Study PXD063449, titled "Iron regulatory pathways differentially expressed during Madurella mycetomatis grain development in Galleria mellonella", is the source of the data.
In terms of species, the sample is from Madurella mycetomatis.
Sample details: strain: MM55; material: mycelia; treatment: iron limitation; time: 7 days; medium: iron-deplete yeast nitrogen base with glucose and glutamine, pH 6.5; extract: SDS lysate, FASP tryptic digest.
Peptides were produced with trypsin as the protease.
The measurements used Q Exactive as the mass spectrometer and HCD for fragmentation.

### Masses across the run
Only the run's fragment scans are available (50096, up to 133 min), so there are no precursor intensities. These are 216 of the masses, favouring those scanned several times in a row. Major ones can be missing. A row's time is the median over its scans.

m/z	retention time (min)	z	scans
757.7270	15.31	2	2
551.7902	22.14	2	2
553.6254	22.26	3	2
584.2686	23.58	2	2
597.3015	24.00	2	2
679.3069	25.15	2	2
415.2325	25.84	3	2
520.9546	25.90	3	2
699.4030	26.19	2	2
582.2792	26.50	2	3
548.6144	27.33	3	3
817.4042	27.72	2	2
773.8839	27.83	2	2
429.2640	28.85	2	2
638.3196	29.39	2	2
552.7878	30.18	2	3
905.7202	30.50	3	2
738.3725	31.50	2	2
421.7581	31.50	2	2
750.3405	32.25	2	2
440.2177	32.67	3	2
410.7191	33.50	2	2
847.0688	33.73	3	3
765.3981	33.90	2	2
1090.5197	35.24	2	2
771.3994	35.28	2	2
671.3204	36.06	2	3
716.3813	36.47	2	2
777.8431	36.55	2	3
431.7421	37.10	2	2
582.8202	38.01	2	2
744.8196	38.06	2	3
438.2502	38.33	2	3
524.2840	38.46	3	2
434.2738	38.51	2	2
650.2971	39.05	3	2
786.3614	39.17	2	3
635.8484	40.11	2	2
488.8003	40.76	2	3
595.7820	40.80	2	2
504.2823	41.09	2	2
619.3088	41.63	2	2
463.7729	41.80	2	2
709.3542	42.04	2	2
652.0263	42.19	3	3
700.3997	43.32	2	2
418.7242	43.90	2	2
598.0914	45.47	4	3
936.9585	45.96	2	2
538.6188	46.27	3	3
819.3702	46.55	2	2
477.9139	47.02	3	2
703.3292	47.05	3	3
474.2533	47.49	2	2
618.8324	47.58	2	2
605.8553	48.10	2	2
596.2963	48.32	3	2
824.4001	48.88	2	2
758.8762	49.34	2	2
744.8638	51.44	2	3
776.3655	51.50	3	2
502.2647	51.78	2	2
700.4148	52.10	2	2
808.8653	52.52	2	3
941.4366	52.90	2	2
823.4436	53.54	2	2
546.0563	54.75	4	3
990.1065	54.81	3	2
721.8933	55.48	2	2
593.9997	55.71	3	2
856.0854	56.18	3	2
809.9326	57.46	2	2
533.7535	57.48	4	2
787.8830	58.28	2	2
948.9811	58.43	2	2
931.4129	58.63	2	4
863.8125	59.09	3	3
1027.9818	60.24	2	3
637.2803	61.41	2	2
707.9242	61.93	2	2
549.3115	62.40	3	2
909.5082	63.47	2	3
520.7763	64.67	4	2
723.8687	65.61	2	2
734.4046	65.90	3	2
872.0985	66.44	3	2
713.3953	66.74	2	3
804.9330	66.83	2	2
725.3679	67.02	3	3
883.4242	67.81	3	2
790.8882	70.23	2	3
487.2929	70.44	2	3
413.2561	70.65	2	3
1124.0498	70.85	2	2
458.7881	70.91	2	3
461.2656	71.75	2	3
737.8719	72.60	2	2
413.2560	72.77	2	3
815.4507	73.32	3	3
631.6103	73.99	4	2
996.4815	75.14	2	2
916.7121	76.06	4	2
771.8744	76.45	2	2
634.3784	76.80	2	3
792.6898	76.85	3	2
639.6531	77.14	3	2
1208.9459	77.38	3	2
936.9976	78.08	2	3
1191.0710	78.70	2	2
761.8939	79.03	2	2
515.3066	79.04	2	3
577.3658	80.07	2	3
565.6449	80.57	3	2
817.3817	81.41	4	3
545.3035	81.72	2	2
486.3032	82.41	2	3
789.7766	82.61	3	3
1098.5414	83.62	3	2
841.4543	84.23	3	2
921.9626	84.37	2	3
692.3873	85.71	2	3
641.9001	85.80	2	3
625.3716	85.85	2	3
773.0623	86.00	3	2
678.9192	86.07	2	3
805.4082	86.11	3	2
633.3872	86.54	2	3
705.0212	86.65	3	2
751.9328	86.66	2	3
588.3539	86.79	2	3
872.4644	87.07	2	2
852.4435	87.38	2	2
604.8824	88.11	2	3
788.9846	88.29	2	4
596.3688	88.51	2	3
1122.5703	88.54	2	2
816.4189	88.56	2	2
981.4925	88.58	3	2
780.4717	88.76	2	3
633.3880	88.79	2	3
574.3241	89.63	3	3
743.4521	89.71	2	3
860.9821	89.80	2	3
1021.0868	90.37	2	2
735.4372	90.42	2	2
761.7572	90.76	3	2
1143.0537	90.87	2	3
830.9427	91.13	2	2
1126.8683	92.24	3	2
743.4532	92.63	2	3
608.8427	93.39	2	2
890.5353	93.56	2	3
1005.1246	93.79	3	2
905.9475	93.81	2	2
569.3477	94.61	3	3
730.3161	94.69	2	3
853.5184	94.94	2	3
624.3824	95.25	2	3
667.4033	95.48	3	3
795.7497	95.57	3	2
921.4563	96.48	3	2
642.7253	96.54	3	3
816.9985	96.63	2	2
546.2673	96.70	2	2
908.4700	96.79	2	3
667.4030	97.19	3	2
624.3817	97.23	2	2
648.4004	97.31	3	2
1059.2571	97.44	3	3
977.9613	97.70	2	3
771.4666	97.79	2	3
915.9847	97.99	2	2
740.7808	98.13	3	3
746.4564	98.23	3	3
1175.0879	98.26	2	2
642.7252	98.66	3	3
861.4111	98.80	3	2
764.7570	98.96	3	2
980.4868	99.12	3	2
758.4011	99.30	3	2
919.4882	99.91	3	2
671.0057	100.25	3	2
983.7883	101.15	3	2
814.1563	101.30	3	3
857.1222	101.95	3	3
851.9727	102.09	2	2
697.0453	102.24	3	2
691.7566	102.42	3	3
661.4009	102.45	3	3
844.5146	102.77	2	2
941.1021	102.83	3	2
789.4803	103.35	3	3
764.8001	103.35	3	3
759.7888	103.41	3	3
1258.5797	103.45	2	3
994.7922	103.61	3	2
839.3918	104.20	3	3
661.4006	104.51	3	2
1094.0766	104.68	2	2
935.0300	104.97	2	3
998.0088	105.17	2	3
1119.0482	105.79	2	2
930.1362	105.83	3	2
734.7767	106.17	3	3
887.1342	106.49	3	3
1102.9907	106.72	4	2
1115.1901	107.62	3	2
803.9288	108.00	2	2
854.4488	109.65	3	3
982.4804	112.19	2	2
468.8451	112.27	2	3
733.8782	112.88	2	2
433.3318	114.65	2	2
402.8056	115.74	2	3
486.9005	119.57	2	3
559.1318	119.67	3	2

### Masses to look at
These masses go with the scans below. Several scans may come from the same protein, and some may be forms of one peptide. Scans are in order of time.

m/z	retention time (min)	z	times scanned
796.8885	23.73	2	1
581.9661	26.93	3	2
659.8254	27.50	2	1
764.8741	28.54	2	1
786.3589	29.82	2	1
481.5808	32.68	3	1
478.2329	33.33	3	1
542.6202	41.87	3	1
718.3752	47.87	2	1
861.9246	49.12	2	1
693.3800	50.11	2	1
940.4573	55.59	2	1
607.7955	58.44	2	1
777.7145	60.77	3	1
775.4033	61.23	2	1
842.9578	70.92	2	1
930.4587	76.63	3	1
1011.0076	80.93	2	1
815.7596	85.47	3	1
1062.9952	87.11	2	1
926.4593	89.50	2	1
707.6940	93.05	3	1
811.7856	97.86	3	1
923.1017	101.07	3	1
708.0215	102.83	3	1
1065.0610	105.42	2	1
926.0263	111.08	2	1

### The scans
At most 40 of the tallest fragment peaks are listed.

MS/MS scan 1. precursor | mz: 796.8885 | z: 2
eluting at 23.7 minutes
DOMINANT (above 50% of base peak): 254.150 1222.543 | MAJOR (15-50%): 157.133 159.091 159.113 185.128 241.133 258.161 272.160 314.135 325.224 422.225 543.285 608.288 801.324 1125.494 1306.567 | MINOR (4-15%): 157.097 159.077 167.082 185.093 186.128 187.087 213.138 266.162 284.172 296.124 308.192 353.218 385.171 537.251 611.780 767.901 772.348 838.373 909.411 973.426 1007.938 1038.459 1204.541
Rank 1: LASVPSEATEADTSSK
Confidence in the match: 0.99
Source protein: DNA polymerase V (MMYC01_202933, A0A175WB89)
Annotation:
422.225 y4
537.251 y5
608.288 y6
838.373 y8
909.411 y9
1038.459 y10
1125.494 y11
1222.543 y12
611.780 y12^2
185.128 b2
272.160 b3
1204.541 y12-18
254.150 b3-18
353.218 b4-18
157.133 a2
157.097 PS-28 internal
159.077 AS internal
167.082 PS-18 internal
185.093 PS internal
296.124 PSE-18 internal
314.135 PSE internal
385.171 PSEA internal

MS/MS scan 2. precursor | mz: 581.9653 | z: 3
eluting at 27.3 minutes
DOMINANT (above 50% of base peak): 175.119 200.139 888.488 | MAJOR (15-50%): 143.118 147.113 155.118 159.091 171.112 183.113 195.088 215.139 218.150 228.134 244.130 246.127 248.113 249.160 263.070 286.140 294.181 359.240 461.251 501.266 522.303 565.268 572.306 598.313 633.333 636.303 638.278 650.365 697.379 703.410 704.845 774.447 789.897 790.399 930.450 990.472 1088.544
Rank 1: NLANDKVEYVHGWAK
Confidence in the match: 0.99
Source protein: Glutathione reductase (MMYC01_201999, A0A175WHE1)
Annotation:
147.113 y1
218.150 y2
461.251 y4
598.313 y5
697.379 y6
1088.544 y9
228.134 b2
200.139 a2
159.091 imm W

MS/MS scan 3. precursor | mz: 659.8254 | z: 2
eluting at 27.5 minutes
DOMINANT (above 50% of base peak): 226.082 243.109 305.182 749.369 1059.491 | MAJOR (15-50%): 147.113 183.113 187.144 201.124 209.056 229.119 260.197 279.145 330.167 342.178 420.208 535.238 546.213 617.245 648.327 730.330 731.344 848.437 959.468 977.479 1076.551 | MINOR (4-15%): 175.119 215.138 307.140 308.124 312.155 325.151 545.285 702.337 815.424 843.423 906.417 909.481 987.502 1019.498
Rank 1: NQVEVTLDDGTK
Confidence in the match: 0.99
Source protein: Glutathione reductase (MMYC01_201999, A0A175WHE1)
Annotation:
147.113 y1
305.182 y3
420.208 y4
535.238 y5
648.327 y6
749.369 y7
848.437 y8
977.479 y9
1076.551 y10
243.109 b2
342.178 b3
959.468 y9-18
226.082 b2-17
325.151 b3-17
183.113 VT-18 internal
187.144 TL-28 internal
201.124 VT internal
215.138 TL internal
229.119 VE internal
312.155 EVT-18 internal
330.167 EVT internal

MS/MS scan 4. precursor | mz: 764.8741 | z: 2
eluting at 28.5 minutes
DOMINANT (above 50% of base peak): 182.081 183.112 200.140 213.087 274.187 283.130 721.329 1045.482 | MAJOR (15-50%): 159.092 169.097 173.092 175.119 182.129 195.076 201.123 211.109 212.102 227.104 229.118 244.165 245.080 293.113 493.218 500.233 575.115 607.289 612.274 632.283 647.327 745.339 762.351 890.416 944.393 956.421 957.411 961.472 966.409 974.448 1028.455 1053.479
Rank 1: unidentified

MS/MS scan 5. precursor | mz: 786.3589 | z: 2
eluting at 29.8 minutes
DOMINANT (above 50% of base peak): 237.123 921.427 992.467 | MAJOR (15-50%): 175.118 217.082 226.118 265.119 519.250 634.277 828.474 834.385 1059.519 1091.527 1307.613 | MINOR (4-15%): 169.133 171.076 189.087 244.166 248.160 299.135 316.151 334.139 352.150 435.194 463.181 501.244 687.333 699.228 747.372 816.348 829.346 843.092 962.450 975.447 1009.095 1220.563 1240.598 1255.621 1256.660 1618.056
Rank 1: TYSEVASSLDQSER
Confidence in the match: 0.99
Source protein: Protein BCP1 (MMYC01_200143, A0A150ASQ3)
Annotation:
175.118 y1
519.250 y4
634.277 y5
747.372 y6
834.385 y7
921.427 y8
992.467 y9
1091.527 y10
1220.563 y11
1307.613 y12
265.119 b2
352.150 b3
501.244 y4-18
975.447 y9-17
334.139 b3-18
463.181 b4-18
237.123 a2
189.087 SE-28 internal
217.082 SE internal
316.151 SEV internal

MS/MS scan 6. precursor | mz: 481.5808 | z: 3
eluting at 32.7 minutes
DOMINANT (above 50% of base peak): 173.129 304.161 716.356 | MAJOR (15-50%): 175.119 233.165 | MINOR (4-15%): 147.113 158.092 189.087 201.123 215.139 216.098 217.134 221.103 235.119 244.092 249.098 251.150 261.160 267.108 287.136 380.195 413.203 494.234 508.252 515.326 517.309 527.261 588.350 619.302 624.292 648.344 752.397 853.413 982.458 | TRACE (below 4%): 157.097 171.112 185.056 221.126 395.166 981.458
Rank 1: SLFIEHPTVDER
Confidence in the match: 0.99
Source protein: DNA polymerase V (MMYC01_202933, A0A175WB89)
Annotation:
175.119 y1
304.161 y2
619.302 y5
716.356 y6
853.413 y7
982.458 y8
201.123 b2
158.092 y1-17
287.136 y2-17
173.129 a2
233.165 LF-28 internal
235.119 HP internal
249.098 EH-18 internal
261.160 LF internal
267.108 EH internal
380.195 IEH internal
413.203 PTVD internal
527.261 FIEH internal

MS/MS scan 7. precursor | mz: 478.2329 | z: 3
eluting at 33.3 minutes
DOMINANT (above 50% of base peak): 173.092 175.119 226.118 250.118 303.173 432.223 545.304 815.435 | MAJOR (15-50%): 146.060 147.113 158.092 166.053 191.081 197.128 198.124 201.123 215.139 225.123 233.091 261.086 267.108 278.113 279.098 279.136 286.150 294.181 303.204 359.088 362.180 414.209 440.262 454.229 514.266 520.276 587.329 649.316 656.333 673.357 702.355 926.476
Rank 1: NYDPQIDFHGVK
Confidence in the match: 0.99
Source protein: Protein BCP1 (MMYC01_200143, A0A150ASQ3)
Annotation:
147.113 y1
303.204 y3
440.262 y4
587.329 y5
702.355 y6
815.435 y7
278.113 b2
926.476 y8-17
261.086 b2-17
250.118 a2
454.229 DPQI internal

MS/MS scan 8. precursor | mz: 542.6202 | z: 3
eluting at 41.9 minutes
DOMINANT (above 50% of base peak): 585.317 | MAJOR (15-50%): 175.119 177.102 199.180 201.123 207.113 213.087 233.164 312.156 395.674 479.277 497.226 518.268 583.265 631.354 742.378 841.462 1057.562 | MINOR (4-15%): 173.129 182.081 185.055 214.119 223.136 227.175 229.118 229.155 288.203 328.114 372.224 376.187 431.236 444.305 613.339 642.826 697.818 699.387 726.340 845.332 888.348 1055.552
Rank 1: LLDDPDVVEADRLR
Confidence in the match: 0.99
Source protein: Protein transport protein sec1 (MMYC01_205929, A0A175W2F6)
Annotation:
175.119 y1
288.203 y2
444.305 y3
479.277 y8^2
585.317 y10^2
642.826 y11^2
227.175 b2
613.339 y5-17
742.378 y6-17
1055.552 y9-17
199.180 a2
201.123 LD-28 internal
213.087 DP internal
229.118 LD internal
312.156 PDV internal
328.114 DDP internal

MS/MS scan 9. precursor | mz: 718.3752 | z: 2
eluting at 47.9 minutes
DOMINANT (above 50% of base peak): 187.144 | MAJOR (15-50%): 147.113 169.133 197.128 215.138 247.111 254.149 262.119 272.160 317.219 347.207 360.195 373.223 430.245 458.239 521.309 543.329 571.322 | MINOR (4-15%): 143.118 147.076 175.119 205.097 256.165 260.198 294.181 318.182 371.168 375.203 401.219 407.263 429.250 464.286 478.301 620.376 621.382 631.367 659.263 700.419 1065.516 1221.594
Rank 1: TIGVSDADQAAIFK
Confidence in the match: 0.99
Source protein: Myosin-2 (MMYC01_200718, A0A175WE23)
Annotation:
147.113 y1
294.181 y2
407.263 y3
478.301 y4
1065.516 y10
1221.594 y12
215.138 b2
272.160 b3
197.128 b2-18
254.149 b3-18
187.144 a2
256.165 AAI internal

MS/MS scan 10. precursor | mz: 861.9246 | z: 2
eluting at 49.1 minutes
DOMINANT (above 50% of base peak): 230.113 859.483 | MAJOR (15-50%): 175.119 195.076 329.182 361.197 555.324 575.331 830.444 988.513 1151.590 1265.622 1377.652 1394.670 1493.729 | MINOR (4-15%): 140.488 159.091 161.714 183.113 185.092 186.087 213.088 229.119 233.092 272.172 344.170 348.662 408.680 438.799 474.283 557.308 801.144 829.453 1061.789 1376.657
Rank 1: TQVENYEGQVTIWR
Confidence in the match: 0.99
Source protein: Myosin-2 (MMYC01_200718, A0A175WE23)
Annotation:
175.119 y1
361.197 y2
474.283 y3
575.331 y4
859.483 y7
988.513 y8
1151.590 y9
1265.622 y10
1394.670 y11
1493.729 y12
230.113 b2
329.182 b3
344.170 y2-17
1376.657 y11-18
1377.652 y11-17
213.088 b2-17
186.087 GQ internal
229.119 VE internal
159.091 imm W

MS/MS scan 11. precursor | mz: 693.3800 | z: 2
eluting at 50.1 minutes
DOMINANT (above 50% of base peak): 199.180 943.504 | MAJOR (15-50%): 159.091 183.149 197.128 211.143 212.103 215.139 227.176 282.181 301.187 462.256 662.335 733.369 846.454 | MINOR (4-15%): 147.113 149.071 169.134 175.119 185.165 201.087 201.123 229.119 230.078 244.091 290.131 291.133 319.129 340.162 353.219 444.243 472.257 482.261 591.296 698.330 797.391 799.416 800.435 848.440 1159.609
Rank 1: LLTDPLAAEESVK
Confidence in the match: 0.99
Source protein: DNA polymerase V (MMYC01_202933, A0A175WB89)
Annotation:
147.113 y1
462.256 y4
591.296 y5
662.335 y6
733.369 y7
846.454 y8
943.504 y9
472.257 y9^2
227.176 b2
444.243 y4-18
199.180 a2
183.149 PL-28 internal
197.128 LT-18 internal
201.087 AE internal
211.143 PL internal
215.139 LT internal
282.181 PLA internal
353.219 PLAA internal
482.261 PLAAE internal

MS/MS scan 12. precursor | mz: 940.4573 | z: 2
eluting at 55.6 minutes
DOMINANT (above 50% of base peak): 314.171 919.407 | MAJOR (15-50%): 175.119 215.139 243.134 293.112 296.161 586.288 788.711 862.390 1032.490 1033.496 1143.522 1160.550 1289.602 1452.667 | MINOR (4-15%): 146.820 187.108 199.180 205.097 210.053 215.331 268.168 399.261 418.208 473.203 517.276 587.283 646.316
Rank 1: ELALYEQLGSEEVNER at M+1
Confidence in the match: 0.99
Source protein: DNA polymerase V (MMYC01_202933, A0A175WB89)
Annotation:
175.119 y1
418.208 y3
517.276 y4
646.316 y5
862.390 y7
919.407 y8
1032.490 y9
1160.550 y10
1289.602 y11
1452.667 y12
243.134 b2
314.171 b3
1143.522 y10-17
296.161 b3-18
215.139 a2
293.112 YE internal
1033.496 y9 M+1

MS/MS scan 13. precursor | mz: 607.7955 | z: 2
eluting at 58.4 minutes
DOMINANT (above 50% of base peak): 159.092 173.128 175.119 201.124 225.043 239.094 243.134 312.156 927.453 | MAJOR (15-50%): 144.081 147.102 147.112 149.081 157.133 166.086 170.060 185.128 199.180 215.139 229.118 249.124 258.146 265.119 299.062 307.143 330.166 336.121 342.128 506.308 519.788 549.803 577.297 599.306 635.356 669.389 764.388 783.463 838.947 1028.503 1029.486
Rank 1: WTYEEFALR
Confidence in the match: 0.99
Source protein: Myosin-2 (MMYC01_200718, A0A175WE23)
Annotation:
175.119 y1
506.308 y4
635.356 y5
764.388 y6
927.453 y7
1028.503 y8
159.092 imm W

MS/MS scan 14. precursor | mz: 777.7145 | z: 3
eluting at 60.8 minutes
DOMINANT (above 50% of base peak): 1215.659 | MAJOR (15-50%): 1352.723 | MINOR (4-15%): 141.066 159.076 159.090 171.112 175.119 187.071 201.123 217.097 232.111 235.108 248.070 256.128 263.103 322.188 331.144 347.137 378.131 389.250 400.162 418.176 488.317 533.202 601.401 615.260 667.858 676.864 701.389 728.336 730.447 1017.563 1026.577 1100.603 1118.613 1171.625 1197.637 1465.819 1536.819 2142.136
Rank 1: ADFDSC(cam)VAIHPTSAEELVTLR
Confidence in the match: 0.99
Source protein: Glutathione reductase (MMYC01_201999, A0A175WHE1)
Annotation:
175.119 y1
389.250 y3
488.317 y4
601.401 y5
730.447 y6
1017.563 y9
1118.613 y10
1215.659 y11
1352.723 y12
676.864 y12^2
1465.819 y13
1536.819 y14
187.071 b2
1100.603 y10-18
1197.637 y11-18
667.858 y12-18^2
159.076 a2
171.112 VA internal
201.123 VT internal
235.108 DF-28 internal
248.070 SC(cam) internal
263.103 DF internal
322.188 AIH internal
331.144 C(cam)VA internal
347.137 SC(cam)V internal
378.131 DFD internal
418.176 SC(cam)VA internal
615.260 PTSAEE internal

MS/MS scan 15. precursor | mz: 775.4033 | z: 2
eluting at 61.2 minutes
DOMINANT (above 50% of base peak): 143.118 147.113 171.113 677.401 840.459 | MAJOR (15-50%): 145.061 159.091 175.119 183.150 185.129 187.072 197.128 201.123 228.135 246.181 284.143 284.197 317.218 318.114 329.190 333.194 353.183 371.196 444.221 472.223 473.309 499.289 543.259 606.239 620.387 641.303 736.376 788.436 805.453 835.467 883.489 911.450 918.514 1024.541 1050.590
Rank 1: GLGSGEMLQGFGVAVK
Confidence in the match: 0.99
Source protein: Glutathione reductase (MMYC01_201999, A0A175WHE1)
Annotation:
147.113 y1
246.181 y2
317.218 y3
473.309 y5
677.401 y7
805.453 y8
171.113 b2
228.135 b3
788.436 y8-17
143.118 a2
318.114 GEM internal

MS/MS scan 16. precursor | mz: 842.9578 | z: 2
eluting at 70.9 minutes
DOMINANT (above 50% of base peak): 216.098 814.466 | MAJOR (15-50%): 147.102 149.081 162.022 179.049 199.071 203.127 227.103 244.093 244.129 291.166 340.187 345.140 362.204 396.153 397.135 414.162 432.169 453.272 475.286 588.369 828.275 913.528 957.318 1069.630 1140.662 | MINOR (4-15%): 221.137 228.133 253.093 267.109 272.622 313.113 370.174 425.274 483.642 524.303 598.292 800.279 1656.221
Rank 1: TNESLAGVVPELLASGK
Confidence in the match: 0.99
Source protein: Protein BCP1 (MMYC01_200143, A0A150ASQ3)
Annotation:
291.166 y3
362.204 y4
475.286 y5
588.369 y6
814.466 y8
913.528 y9
1069.630 y11
1140.662 y12
216.098 b2
345.140 b3
432.169 b4
199.071 b2-17
414.162 b4-18
227.103 PE internal
228.133 AGV internal
244.093 NE internal
340.187 PEL internal
453.272 PELL internal

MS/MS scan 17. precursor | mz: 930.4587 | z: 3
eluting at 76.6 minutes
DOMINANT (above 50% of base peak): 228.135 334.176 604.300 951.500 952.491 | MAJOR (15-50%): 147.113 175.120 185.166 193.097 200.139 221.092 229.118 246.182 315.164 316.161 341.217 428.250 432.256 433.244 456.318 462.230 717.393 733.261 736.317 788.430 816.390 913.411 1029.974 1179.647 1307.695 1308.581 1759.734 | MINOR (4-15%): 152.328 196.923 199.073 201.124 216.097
Rank 1: GYIVVDDYQNTNVENIYALGDVTGR at M+1
Confidence in the match: 0.85
Close rivals: other, 0.15
Source protein: Glutathione reductase (MMYC01_201999, A0A175WHE1)
Annotation:
175.120 y1
432.256 y4
604.300 y6
717.393 y7
788.430 y8
951.500 y9
221.092 b2
334.176 b3
433.244 b4
316.161 b3-18
193.097 a2
200.139 NI-28 internal
201.124 VT internal
216.097 NT internal
228.135 NI internal
229.118 VE internal
315.164 TNV internal

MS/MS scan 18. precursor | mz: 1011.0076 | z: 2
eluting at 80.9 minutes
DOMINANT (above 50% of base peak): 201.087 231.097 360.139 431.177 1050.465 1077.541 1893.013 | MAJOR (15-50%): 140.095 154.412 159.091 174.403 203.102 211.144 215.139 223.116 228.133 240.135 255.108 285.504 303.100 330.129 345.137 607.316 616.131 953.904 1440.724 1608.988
Rank 1: TEEAILATNPIMEAFGNAK at M+1
Confidence in the match: 0.90
Source protein: Myosin-2 (MMYC01_200718, A0A175WE23)
Annotation:
607.316 y6
1077.541 y10
231.097 b2
360.139 b3
431.177 b4
203.102 a2
330.129 EEA internal

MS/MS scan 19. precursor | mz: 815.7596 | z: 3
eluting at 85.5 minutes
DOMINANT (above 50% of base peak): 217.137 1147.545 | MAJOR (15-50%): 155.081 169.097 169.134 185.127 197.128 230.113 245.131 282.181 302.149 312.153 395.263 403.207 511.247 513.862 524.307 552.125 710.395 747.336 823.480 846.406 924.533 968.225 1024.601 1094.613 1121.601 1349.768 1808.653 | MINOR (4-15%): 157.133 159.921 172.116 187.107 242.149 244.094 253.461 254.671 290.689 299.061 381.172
Rank 1: MIIPAIIESQSLPGFVTNENNR at M+2
Confidence in the match: 0.60
Close rivals: other, 0.40
Source protein: Myosin-2 (MMYC01_200718, A0A175WE23), if the peptide is right
Annotation:
403.207 y3
747.336 y6
846.406 y7
1147.545 y10
245.131 b2
217.137 a2
282.181 IPA internal
302.149 PGF internal
395.263 IIPA internal
524.307 PAIIE internal

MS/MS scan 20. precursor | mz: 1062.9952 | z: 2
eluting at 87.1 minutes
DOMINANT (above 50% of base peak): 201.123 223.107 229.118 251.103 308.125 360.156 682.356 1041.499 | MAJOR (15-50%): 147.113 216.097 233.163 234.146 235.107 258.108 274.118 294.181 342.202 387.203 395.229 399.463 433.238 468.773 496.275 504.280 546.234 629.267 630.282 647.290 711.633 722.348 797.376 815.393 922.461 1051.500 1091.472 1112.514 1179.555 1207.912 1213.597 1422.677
Rank 1: SYGFSLQETAPFDWTTFK
Confidence in the match: 0.99
Source protein: Glutathione reductase (MMYC01_201999, A0A175WHE1)
Annotation:
147.113 y1
294.181 y2
395.229 y3
496.275 y4
682.356 y5
797.376 y6
1041.499 y8
1213.597 y10
251.103 b2
308.125 b3
223.107 a2
360.156 PFD internal
546.234 PFDW internal
Another precursor seems to contribute: DIIFSQELQESLSMAAQSK (2+, m/z 1063.02): b2 229.118, y2 234.146, b3 342.202, y4 433.238, y5 504.280, y7 722.348, y9 922.461

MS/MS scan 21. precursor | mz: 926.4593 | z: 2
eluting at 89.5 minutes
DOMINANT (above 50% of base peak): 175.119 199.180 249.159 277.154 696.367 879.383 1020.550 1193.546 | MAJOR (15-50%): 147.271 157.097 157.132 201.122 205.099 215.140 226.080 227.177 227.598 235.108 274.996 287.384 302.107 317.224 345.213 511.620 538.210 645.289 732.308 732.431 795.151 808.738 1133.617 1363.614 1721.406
Rank 1: IIDFGLSNLFSPEEDR
Confidence in the match: 0.90
Source protein: non-specific serine/threonine protein kinase (MMYC01_208350, A0A175VVD2)
Annotation:
175.119 y1
645.289 y5
732.308 y6
879.383 y7
1193.546 y10
227.177 b2
199.180 a2

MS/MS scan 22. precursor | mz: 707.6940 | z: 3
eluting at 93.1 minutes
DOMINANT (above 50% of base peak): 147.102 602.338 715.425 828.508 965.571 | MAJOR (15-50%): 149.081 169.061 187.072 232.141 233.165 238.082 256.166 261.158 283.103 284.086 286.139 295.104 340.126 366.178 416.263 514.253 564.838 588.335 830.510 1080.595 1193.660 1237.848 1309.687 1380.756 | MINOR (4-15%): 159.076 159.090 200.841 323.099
Rank 1: EGNGEGVVADIDHLIWAIGR
Confidence in the match: 0.90
Source protein: Glutathione reductase (MMYC01_201999, A0A175WHE1)
Annotation:
232.141 y2
416.263 y4
602.338 y5
715.425 y6
828.508 y7
965.571 y8
1080.595 y9
187.072 b2
588.335 y10-18^2
169.061 b2-18
283.103 b3-18
284.086 b3-17
340.126 b4-18
159.076 a2
256.166 GVV internal
286.139 EGV internal
366.178 IDH internal
159.090 imm W

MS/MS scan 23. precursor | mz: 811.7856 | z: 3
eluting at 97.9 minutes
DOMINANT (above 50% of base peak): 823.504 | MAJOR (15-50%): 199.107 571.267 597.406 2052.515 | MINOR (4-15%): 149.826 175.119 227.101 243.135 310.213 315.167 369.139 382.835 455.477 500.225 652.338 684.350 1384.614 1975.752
Rank 1: IEAADAIVSGLLGQDGVPEPVLLR at M+1
Confidence in the match: 0.90
Source protein: DNA polymerase V (MMYC01_202933, A0A175WB89)
Annotation:
175.119 y1
597.406 y5
823.504 y7
243.135 b2
571.267 b6
684.350 b7
199.107 PE-28 internal
227.101 PE internal
310.213 PVL internal

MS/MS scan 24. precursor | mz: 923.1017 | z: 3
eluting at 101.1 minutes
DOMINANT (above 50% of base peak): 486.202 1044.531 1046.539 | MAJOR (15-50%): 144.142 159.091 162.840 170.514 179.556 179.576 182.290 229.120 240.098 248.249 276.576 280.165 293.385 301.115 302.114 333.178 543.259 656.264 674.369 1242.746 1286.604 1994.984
Rank 1: EQIDWTFIDFADNQPC(cam)IDLIEGK
Confidence in the match: 0.60
Close rivals: other, 0.40
Source protein: Myosin-2 (MMYC01_200718, A0A175WE23), if the peptide is right
Annotation:
333.178 y3
674.369 y6
1044.531 y9
1994.984 y17
240.098 b2-18
301.115 ADN internal
486.202 PC(cam)ID internal
543.259 QIDW internal
159.091 imm W

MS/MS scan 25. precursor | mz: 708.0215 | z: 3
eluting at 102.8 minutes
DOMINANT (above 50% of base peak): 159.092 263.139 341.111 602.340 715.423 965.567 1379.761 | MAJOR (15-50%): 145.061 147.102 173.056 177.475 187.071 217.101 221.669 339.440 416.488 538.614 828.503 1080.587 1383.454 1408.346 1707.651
Compared with scan 22, the neutral mass is about 0.98 Da heavier. Shared peaks include scan 22's b2, y5, y6, y7, y8 and y9.
Rank 1: EGN(deam)GEGVVADIDHLIWAIGR
Confidence in the match: 0.90
Source protein: Glutathione reductase (MMYC01_201999, A0A175WHE1)
Annotation:
602.340 y5
715.423 y6
828.503 y7
965.567 y8
1080.587 y9
187.071 b2
341.111 b4-18
145.061 GN(deam)-28 internal
173.056 GN(deam) internal
159.092 imm W

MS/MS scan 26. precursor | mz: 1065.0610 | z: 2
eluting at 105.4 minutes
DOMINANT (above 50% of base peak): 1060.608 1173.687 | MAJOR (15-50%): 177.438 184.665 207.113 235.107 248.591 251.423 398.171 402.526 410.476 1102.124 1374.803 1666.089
Rank 1: AYYLEDSIITQTVTELLR at M+1
Confidence in the match: 0.60
Close rivals: other, 0.40
Source protein: Myosin-2 (MMYC01_200718, A0A175WE23), if the peptide is right
Annotation:
1060.608 y9
1173.687 y10
235.107 b2
398.171 b3
207.113 a2

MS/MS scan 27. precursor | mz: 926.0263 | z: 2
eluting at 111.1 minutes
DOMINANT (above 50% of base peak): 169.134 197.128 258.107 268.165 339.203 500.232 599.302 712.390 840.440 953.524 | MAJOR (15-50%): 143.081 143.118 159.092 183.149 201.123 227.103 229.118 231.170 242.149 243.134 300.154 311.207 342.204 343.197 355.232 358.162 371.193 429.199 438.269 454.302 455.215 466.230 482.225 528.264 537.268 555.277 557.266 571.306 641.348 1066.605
Rank 1: not identified

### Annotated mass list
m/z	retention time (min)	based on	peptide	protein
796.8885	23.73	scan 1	LASVPSEATEADTSSK	DNA polymerase V (A0A175WB89)
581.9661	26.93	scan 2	NLANDKVEYVHGWAK	Glutathione reductase (A0A175WHE1)
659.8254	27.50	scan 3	NQVEVTLDDGTK	Glutathione reductase (A0A175WHE1)
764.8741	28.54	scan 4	unlabelled	-
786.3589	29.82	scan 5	TYSEVASSLDQSER	Protein BCP1 (A0A150ASQ3)
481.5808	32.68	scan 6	SLFIEHPTVDER	DNA polymerase V (A0A175WB89)
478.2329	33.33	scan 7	NYDPQIDFHGVK	Protein BCP1 (A0A150ASQ3)
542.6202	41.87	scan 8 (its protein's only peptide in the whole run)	LLDDPDVVEADRLR	Protein transport protein sec1 (A0A175W2F6) (rests on one peptide)
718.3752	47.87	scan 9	TIGVSDADQAAIFK	Myosin-2 (A0A175WE23)
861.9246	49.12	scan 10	TQVENYEGQVTIWR	Myosin-2 (A0A175WE23)
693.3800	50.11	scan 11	LLTDPLAAEESVK	DNA polymerase V (A0A175WB89)
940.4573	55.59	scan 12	ELALYEQLGSEEVNER at M+1	DNA polymerase V (A0A175WB89)
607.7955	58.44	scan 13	WTYEEFALR	Myosin-2 (A0A175WE23)
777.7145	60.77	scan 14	ADFDSC(cam)VAIHPTSAEELVTLR	Glutathione reductase (A0A175WHE1)
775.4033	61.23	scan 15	GLGSGEMLQGFGVAVK	Glutathione reductase (A0A175WHE1)
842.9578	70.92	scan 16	TNESLAGVVPELLASGK	Protein BCP1 (A0A150ASQ3)
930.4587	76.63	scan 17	GYIVVDDYQNTNVENIYALGDVTGR at M+1	Glutathione reductase (A0A175WHE1)
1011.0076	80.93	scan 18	TEEAILATNPIMEAFGNAK at M+1	Myosin-2 (A0A175WE23)
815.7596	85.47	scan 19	MIIPAIIESQSLPGFVTNENNR at M+2 (uncertain)	Myosin-2 (A0A175WE23), if the peptide is right
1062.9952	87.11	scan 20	SYGFSLQETAPFDWTTFK	Glutathione reductase (A0A175WHE1)
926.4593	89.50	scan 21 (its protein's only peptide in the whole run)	IIDFGLSNLFSPEEDR	non-specific serine/threonine protein kinase (A0A175VVD2) (rests on one peptide)
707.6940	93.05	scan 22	EGNGEGVVADIDHLIWAIGR	Glutathione reductase (A0A175WHE1)
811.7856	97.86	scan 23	IEAADAIVSGLLGQDGVPEPVLLR at M+1	DNA polymerase V (A0A175WB89)
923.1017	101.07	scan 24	EQIDWTFIDFADNQPC(cam)IDLIEGK (uncertain)	Myosin-2 (A0A175WE23), if the peptide is right
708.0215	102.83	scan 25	EGN(deam)GEGVVADIDHLIWAIGR	Glutathione reductase (A0A175WHE1)
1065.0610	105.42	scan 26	AYYLEDSIITQTVTELLR at M+1 (uncertain)	Myosin-2 (A0A175WE23), if the peptide is right
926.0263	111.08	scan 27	unlabelled	-

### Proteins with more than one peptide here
- Scans 1, 6, 11, 12 and 23: 5 peptides of DNA polymerase V (MMYC01_202933, A0A175WB89). These scans cover residues 45-56, 59-98, 496-511 and 693-705 of its 1010 residues.
- Scans 2, 3, 14, 15, 17, 20, 22 and 25: 7 peptides of Glutathione reductase (MMYC01_201999, A0A175WHE1). These scans cover residues 72-89, 106-120, 125-136, 259-278, 298-322, 428-443 and 449-469 of its 469 residues.
- Scans 5, 7 and 16: 3 peptides of Protein BCP1 (MMYC01_200143, A0A150ASQ3). These scans cover residues 47-58, 131-147 and 197-210 of its 291 residues.
- Scans 9, 10, 13 and 18: 4 peptides of Myosin-2 (MMYC01_200718, A0A175WE23). These scans cover residues 208-226, 330-343, 714-722 and 963-976 of its 1590 residues. Scans 19, 24 and 26 may belong here too.